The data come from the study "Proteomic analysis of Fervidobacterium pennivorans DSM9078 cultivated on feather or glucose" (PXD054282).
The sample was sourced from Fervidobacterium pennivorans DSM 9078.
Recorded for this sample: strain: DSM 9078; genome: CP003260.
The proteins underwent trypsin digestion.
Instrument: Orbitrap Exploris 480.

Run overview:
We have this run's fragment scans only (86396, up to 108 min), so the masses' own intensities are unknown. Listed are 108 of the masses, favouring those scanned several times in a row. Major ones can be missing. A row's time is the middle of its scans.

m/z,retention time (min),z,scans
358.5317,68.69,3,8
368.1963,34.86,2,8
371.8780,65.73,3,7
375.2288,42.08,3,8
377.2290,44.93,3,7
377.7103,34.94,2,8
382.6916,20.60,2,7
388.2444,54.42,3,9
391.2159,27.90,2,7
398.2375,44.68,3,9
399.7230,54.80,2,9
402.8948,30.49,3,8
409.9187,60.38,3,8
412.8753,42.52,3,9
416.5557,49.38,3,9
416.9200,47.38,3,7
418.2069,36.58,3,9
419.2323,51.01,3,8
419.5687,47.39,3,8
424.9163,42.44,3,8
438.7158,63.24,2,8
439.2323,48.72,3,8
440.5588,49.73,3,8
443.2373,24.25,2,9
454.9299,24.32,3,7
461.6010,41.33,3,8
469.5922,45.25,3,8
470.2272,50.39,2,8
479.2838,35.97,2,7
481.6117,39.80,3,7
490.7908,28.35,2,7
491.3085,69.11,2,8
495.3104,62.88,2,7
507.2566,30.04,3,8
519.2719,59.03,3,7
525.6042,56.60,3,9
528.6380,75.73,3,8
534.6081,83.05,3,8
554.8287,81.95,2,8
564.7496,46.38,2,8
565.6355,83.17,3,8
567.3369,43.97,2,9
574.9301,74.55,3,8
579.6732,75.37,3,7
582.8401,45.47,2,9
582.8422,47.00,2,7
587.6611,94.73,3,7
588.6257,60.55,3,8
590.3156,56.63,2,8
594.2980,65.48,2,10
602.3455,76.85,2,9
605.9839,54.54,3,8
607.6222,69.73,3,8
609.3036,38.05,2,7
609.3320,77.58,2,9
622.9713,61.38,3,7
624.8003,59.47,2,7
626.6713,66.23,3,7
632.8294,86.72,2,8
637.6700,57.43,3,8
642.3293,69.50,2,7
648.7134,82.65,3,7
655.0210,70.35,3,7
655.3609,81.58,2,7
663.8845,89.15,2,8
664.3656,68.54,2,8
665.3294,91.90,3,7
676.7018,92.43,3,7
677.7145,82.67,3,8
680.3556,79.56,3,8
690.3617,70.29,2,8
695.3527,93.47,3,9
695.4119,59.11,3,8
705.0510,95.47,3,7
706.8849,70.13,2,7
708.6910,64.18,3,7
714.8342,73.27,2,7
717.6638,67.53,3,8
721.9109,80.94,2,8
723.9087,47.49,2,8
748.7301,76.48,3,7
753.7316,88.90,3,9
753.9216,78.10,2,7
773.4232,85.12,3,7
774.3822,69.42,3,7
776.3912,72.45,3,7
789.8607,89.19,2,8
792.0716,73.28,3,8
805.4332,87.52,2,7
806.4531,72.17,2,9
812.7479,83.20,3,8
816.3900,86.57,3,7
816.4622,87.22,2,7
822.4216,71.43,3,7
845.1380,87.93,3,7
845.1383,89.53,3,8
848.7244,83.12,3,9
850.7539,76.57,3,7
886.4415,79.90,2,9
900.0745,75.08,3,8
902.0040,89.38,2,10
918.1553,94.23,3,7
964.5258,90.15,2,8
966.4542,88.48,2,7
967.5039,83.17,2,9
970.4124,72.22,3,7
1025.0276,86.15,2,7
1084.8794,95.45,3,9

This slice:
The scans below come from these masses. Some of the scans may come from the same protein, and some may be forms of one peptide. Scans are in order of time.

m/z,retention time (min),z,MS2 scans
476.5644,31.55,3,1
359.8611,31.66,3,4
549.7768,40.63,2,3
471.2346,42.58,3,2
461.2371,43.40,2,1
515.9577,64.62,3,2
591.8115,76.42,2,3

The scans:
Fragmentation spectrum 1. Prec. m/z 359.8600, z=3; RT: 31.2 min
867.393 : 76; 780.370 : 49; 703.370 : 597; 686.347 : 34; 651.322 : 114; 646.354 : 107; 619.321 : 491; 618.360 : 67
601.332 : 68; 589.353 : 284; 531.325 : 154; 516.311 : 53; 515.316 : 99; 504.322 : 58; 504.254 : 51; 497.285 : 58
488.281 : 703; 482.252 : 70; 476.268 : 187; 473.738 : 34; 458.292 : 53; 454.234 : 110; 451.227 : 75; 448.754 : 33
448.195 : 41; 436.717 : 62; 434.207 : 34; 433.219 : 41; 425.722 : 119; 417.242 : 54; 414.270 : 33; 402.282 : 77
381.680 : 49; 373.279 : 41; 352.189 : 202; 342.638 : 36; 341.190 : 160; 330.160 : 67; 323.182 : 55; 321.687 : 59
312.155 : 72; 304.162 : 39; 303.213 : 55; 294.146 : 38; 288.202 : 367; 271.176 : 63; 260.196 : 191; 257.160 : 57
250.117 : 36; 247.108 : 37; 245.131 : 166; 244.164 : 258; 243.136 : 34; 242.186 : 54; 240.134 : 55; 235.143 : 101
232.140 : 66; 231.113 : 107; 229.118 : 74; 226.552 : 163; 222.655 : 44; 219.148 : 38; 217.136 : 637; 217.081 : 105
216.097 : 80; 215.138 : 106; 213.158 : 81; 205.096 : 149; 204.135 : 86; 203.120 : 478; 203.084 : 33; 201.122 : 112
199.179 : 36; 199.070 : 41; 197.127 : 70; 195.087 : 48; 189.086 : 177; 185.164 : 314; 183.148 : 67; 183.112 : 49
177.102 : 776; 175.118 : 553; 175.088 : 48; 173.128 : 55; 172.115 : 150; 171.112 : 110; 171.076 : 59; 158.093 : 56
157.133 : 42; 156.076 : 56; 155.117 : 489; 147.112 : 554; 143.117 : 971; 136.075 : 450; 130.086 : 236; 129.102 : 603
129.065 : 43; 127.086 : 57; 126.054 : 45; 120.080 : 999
Call: GIGFGDEVKR
Certainty: high, 99%
Other candidates: -
Protein: Glutamyl-tRNA(Gln) amidotransferase subunit A (gatA, H9UEJ7)
Matched peaks:
immonium F: 120.080
a2: 143.117
y1-NH3: 158.093
b2: 171.112
y1: 175.118
y4-H2O++: 257.160
y2: 303.213
y6++: 352.189
y3: 402.282
y7++: 425.722
y8++: 454.234
y4: 531.325
y5: 646.354
y6-NH3: 686.347
y6: 703.370
Probably co-isolated: VLSEFYHGK [z=3] - y1 147.112, y2 204.135, b2 213.158, y3 341.190, y4 504.254, y5 651.322, y6 780.370, y7 867.393

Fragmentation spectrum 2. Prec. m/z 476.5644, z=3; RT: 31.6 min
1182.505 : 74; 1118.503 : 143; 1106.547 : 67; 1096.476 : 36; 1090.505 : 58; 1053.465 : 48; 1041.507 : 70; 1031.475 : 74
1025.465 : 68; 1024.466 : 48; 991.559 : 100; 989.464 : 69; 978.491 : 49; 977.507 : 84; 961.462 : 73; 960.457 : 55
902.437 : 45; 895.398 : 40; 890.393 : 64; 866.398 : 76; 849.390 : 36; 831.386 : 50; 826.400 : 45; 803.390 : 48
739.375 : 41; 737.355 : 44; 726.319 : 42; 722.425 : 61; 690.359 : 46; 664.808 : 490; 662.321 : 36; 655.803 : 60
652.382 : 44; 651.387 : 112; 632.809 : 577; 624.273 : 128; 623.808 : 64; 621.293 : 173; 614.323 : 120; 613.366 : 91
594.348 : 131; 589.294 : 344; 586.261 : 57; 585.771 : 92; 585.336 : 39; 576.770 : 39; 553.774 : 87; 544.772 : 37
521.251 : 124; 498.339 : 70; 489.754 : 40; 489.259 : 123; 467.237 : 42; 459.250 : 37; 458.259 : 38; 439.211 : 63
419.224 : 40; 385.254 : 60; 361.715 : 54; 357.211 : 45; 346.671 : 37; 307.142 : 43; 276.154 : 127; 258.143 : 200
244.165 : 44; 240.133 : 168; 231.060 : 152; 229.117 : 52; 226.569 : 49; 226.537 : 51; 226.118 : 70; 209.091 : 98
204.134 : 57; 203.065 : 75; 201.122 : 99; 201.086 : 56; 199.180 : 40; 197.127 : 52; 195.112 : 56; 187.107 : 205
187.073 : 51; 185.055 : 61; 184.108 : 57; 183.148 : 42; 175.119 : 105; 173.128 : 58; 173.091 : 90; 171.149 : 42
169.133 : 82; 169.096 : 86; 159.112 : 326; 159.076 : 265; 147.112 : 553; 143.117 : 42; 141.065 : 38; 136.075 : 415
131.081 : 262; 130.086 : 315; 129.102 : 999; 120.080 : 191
Call: VSAEGLREM[Oxidation]YEK
Certainty: high, 99%
Other candidates: -
Protein: Glutamyl-tRNA(Gln) amidotransferase subunit A (gatA, H9UEJ7)
Matched peaks:
y1-H2O: 129.102
y1-NH3: 130.086
immonium Y: 136.075
y1: 147.112
a2: 159.112
b2-H2O: 169.096
b2: 187.107
b3-H2O: 240.133
b3: 258.143
y2: 276.154
y3: 439.211
y8++: 521.251
y9-CH4SO++: 553.774
b10++: 576.770
y9++: 585.771
y10-CH4SO++: 589.294
y10++: 621.293
y11-CH4SO++: 632.809
y11-H2O++: 655.803
y11++: 664.808
y8-CH4SO: 977.507
b9: 989.464
y8-NH3: 1024.466
y8: 1041.507
y9-CH4SO: 1106.547
Probably co-isolated: NKPVSYKDLPIR [z=3] - y1 175.119, y3 385.254, y4 498.339, y5 613.366, y8 991.559

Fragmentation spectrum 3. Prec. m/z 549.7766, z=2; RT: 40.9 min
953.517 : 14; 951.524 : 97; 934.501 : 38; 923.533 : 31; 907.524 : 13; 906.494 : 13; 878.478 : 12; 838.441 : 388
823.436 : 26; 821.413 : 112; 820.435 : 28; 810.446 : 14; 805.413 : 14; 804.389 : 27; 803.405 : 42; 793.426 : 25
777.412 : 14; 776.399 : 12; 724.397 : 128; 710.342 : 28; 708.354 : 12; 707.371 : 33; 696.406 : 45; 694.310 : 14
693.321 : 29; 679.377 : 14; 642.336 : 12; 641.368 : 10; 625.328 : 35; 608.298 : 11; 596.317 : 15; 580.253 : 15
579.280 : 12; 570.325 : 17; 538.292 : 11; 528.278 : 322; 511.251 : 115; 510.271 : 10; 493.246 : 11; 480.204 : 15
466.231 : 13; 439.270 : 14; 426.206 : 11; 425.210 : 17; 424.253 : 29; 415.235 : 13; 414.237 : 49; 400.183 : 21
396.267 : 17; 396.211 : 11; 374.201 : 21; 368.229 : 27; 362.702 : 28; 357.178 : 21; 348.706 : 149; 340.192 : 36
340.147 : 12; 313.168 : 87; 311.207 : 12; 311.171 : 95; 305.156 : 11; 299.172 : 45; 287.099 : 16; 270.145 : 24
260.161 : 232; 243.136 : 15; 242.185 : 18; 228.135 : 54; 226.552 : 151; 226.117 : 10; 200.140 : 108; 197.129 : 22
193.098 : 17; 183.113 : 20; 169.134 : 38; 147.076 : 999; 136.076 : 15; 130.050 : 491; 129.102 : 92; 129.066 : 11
Call: not identified

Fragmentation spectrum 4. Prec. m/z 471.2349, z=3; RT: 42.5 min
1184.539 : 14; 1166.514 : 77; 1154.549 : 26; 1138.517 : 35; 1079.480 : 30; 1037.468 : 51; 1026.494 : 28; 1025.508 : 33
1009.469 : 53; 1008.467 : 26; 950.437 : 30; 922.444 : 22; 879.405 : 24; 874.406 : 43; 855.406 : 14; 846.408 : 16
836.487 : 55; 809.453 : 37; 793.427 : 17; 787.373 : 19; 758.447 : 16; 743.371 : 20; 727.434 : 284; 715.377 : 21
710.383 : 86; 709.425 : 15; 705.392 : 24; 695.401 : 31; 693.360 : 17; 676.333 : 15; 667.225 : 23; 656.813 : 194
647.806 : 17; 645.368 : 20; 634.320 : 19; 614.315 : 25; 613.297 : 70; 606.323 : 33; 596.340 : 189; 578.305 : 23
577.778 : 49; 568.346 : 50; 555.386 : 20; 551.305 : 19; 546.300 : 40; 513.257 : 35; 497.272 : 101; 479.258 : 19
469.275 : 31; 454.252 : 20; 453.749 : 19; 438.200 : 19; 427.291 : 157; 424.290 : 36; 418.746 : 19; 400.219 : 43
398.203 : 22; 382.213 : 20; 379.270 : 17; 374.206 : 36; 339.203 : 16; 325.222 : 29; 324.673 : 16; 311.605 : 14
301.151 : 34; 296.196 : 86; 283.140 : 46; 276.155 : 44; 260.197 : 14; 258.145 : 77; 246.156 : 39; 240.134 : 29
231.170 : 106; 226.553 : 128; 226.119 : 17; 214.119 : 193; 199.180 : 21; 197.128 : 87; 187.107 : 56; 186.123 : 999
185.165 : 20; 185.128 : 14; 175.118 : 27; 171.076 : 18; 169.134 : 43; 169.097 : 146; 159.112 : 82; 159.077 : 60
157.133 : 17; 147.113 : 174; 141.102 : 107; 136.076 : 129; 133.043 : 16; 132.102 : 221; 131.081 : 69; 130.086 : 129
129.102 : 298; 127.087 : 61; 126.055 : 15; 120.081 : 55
Against scan 2, this peptide measures about 15.99 Da lighter. The peaks in common include that scan's b2, b3, y1 and y2. Shifted by that mass, divided by the ion's charge: scan 2's y8 to 1025.508, y8++ to 513.257, y9++ to 577.778, y10++ to 613.297, y11++ to 656.813.
Call: VSAEGLREMYEK
Certainty: high, 99%
Other candidates: -
Protein: Glutamyl-tRNA(Gln) amidotransferase subunit A (gatA, H9UEJ7)
Matched peaks:
y1-H2O: 129.102
y1-NH3: 130.086
immonium Y: 136.076
y1: 147.113
a2: 159.112
b2-H2O: 169.097
b2: 187.107
b3-H2O: 240.134
b3: 258.145
y2: 276.155
y8++: 513.257
y9++: 577.778
y10++: 613.297
y11-H2O++: 647.806
y11++: 656.813
y6: 855.406
y8: 1025.508
y9: 1154.549

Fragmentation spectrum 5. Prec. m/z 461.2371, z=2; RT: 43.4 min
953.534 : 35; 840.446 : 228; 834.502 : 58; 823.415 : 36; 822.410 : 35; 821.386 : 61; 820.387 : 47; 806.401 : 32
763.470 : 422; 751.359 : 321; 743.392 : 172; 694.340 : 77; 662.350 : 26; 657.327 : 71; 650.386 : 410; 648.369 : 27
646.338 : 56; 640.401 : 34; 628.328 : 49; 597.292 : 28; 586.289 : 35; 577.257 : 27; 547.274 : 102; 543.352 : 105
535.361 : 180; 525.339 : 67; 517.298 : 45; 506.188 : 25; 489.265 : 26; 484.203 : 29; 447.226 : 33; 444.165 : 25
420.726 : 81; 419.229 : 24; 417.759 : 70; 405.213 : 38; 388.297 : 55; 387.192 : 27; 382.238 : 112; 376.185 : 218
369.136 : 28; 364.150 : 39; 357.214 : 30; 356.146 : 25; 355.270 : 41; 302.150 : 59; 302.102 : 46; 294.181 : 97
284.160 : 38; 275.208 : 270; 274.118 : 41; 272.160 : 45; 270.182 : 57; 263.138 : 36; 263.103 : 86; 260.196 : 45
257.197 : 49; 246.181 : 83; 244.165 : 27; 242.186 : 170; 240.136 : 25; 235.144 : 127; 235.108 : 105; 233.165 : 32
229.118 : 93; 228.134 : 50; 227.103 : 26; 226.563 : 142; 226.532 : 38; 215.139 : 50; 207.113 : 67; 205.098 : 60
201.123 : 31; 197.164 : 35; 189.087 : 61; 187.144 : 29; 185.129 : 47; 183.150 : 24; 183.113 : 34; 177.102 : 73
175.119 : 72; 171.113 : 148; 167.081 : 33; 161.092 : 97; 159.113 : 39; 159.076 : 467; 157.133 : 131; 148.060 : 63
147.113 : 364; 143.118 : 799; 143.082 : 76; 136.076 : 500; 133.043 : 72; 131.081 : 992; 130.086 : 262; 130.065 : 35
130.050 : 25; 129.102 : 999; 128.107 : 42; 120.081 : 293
Compared with scan 1, this peptide measures about 156.10 Da lighter. The peaks in common include scan 1's b2. Moved by the same mass, divided by the ion's charge: scan 1's y2 to 147.113 (y1 here), y3 to 246.181 (y2 here), y6 to 547.274 (y5 here), y8++ to 376.185 (y7++ here).
Call: GIGFGDEVK
Certainty: fairly high, 95%
Other candidates: -
Protein: Glutamyl-tRNA(Gln) amidotransferase subunit A (gatA, H9UEJ7)
Matched peaks:
immonium F: 120.081
y1-H2O: 129.102
y1-NH3: 130.086
a2: 143.118
y1: 147.113
b2: 171.113
b3: 228.134
y2: 246.181
y3-H2O: 357.214
y7++: 376.185
y5: 547.274
y6: 694.340
y7: 751.359
Probably co-isolated: STLKLPPEEQLK [z=3] - b2 189.087, y2 260.196, y4 517.298, b5 543.352, b6 640.401, y5 646.338, y6 743.392, y7 840.446, y8 953.534

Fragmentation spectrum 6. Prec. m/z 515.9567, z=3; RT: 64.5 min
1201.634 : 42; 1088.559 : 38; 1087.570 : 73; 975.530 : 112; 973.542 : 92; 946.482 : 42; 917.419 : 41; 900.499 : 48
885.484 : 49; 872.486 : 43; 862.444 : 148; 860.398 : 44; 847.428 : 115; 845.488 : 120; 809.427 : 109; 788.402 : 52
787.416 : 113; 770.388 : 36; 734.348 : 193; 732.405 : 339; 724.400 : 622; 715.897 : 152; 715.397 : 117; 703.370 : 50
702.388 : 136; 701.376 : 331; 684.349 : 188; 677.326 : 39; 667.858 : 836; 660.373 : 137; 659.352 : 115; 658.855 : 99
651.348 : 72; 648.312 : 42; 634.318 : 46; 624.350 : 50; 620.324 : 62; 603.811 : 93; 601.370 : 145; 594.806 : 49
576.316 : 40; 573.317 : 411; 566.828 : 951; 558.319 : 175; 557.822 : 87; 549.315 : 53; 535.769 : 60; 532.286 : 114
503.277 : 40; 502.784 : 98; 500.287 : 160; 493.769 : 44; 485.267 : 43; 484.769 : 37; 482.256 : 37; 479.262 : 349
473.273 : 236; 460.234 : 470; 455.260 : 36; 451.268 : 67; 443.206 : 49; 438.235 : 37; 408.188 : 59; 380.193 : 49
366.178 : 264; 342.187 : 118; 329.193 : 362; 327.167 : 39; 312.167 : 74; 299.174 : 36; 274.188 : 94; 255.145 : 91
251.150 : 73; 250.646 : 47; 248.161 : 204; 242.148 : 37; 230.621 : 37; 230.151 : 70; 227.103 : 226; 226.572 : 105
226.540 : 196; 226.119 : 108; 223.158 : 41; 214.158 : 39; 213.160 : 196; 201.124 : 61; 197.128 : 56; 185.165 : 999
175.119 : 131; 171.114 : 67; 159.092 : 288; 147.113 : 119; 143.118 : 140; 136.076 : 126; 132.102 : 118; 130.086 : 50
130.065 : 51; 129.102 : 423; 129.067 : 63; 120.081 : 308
Call: VEHLPVGIQIMGPR
Certainty: high, 99%
Other candidates: -
Protein: Glutamyl-tRNA(Gln) amidotransferase subunit A (gatA, H9UEJ7)
Matched peaks:
y1: 175.119
a2: 201.124
y4++: 230.621
y2-NH3: 255.145
int(GIQ): 299.174
y3-NH3: 312.167
y3: 329.193
b3: 366.178
int(EHL): 380.193
y4-NH3: 443.206
a4: 451.268
y4: 460.234
b4: 479.262
y5: 573.317
b5: 576.316
y6-NH3: 684.349
y6: 701.376
b7: 732.405
b8: 845.488
b9: 973.542

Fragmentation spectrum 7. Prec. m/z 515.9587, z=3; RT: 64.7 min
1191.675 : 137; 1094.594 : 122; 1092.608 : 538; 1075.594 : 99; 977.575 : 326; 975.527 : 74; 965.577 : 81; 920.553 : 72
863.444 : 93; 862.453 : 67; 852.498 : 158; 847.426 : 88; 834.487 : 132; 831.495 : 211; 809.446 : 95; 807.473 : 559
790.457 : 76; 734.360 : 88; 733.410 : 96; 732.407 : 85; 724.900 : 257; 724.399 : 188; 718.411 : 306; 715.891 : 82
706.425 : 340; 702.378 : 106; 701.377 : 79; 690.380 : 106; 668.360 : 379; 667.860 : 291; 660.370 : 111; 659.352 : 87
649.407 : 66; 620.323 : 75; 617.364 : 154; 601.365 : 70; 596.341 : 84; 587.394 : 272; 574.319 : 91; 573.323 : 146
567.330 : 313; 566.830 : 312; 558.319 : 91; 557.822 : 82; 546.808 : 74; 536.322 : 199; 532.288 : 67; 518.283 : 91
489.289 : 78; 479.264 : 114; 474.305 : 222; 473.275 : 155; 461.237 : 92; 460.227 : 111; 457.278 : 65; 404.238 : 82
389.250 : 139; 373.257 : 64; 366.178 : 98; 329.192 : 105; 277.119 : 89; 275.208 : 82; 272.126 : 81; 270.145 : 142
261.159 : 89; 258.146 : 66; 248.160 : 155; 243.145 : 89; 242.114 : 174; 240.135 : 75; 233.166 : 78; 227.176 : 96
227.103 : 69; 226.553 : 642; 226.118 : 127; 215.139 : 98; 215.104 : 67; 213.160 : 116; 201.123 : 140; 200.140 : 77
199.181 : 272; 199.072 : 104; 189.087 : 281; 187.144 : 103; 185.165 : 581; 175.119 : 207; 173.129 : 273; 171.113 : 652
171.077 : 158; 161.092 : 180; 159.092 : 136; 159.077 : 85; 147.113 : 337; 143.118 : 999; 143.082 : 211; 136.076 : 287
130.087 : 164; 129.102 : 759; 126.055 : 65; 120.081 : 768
Same precursor as scan 6 and at about the same time. Shared peaks include scan 6's b3, b4, b7, y1, y3, y4, y5 and y6.
Call: VEHLPVGIQIMGPR
Certainty: fairly high, 90%
Other candidates: -
Protein: Glutamyl-tRNA(Gln) amidotransferase subunit A (gatA, H9UEJ7)
Matched peaks:
y1: 175.119
a2: 201.123
b4++: 240.135
y3: 329.192
b3: 366.178
y4: 460.227
b4: 479.264
y5: 573.323
y6: 701.377
b7: 732.407

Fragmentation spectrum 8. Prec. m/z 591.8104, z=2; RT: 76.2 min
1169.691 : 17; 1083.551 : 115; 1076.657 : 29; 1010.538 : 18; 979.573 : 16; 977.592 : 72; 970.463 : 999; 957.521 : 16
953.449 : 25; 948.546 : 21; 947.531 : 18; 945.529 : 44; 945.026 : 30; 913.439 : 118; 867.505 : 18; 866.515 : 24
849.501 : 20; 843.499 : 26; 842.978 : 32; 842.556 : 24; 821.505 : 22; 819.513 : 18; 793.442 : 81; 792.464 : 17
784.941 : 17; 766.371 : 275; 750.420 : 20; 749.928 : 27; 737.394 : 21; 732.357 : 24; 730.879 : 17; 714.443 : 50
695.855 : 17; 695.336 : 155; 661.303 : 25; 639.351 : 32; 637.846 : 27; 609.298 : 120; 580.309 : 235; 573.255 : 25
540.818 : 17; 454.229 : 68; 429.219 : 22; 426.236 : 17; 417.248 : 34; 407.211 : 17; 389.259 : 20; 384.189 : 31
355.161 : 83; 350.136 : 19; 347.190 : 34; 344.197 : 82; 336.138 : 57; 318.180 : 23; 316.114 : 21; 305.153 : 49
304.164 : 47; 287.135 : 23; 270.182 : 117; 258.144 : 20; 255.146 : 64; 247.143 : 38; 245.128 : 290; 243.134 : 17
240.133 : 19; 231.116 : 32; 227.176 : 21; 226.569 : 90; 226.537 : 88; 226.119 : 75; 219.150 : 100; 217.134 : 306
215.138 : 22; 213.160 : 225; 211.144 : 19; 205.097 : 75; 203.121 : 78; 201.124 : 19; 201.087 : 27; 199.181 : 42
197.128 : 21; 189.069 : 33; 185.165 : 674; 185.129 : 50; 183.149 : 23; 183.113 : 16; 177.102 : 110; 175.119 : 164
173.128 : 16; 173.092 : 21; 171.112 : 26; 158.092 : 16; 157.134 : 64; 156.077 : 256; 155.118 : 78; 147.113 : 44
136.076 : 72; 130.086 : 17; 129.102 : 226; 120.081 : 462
Call: VLGFADYIER
Certainty: high, 99%
Other candidates: -
Protein: Glutamyl-tRNA(Gln) amidotransferase subunit A (gatA, H9UEJ7)
Matched peaks:
immonium F: 120.081
immonium Y: 136.076
y1-NH3: 158.092
int(LG): 171.112
y1: 175.119
int(GF-CO): 177.102
a2: 185.165
int(GF): 205.097
b2: 213.160
int(IE-CO): 215.138
int(IE): 243.134
b3: 270.182
y2-NH3: 287.135
y2: 304.164
int(LGF): 318.180
int(ADY): 350.136
b4: 417.248
y4: 580.309
y5: 695.336
b7: 766.371
y7: 913.439
y8: 970.463
y9: 1083.551

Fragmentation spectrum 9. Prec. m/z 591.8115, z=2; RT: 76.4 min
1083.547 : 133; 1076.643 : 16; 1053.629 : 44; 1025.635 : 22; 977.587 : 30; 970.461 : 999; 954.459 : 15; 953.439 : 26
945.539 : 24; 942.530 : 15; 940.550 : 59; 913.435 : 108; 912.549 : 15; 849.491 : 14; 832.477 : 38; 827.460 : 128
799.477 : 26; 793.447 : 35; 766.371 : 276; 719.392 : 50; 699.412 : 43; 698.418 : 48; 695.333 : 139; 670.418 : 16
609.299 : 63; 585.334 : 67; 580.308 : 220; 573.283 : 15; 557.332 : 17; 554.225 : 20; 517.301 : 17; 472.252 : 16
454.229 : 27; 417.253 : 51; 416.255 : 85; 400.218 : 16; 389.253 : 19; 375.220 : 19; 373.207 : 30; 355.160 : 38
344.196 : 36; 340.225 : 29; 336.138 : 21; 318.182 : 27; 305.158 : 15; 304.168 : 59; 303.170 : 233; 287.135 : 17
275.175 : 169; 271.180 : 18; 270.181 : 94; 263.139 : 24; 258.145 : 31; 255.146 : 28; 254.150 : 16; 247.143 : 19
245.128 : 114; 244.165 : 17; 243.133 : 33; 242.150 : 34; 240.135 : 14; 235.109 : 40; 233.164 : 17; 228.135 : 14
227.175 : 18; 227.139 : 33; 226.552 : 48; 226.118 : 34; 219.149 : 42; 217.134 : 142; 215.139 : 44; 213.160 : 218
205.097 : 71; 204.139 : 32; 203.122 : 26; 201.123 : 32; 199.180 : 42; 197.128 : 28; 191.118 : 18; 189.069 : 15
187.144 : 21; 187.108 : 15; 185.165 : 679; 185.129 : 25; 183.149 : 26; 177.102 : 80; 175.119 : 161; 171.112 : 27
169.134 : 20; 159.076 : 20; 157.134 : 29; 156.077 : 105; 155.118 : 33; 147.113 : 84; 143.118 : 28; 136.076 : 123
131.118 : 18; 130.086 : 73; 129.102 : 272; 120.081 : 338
Same precursor as scan 8 and at about the same time. Shared peaks include scan 8's b4, b7, y1, y4, y5, y7, y8 and y9.
Call: VLGFADYIER
Certainty: high, 99%
Other candidates: -
Protein: Glutamyl-tRNA(Gln) amidotransferase subunit A (gatA, H9UEJ7)
Matched peaks:
immonium F: 120.081
immonium Y: 136.076
int(LG-CO): 143.118
int(LG): 171.112
y1: 175.119
int(GF-CO): 177.102
a2: 185.165
int(GF): 205.097
b2: 213.160
int(IE-CO): 215.139
int(IE): 243.133
b3: 270.181
y2-NH3: 287.135
int(LGF): 318.182
a4: 389.253
y3-NH3: 400.218
b4: 417.253
y4: 580.308
y5: 695.333
b7: 766.371
y7: 913.435
y8-NH3: 953.439
y8: 970.461
y9: 1083.547

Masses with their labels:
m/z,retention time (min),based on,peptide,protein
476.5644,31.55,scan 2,VSAEGLREM[Oxidation]YEK,gatA
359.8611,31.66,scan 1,GIGFGDEVKR,gatA
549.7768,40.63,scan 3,no label,-
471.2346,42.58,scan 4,VSAEGLREMYEK,gatA
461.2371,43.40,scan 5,GIGFGDEVK,gatA
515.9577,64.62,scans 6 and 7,VEHLPVGIQIMGPR,gatA
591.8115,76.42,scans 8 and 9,VLGFADYIER,gatA

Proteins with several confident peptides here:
- Scans 1, 2, 4, 5, 6, 7, 8 and 9: 5 peptides of Glutamyl-tRNA(Gln) amidotransferase subunit A (gatA, H9UEJ7). These scans cover residues 318-329, 332-341, 429-442 and 448-457 of its 464 residues.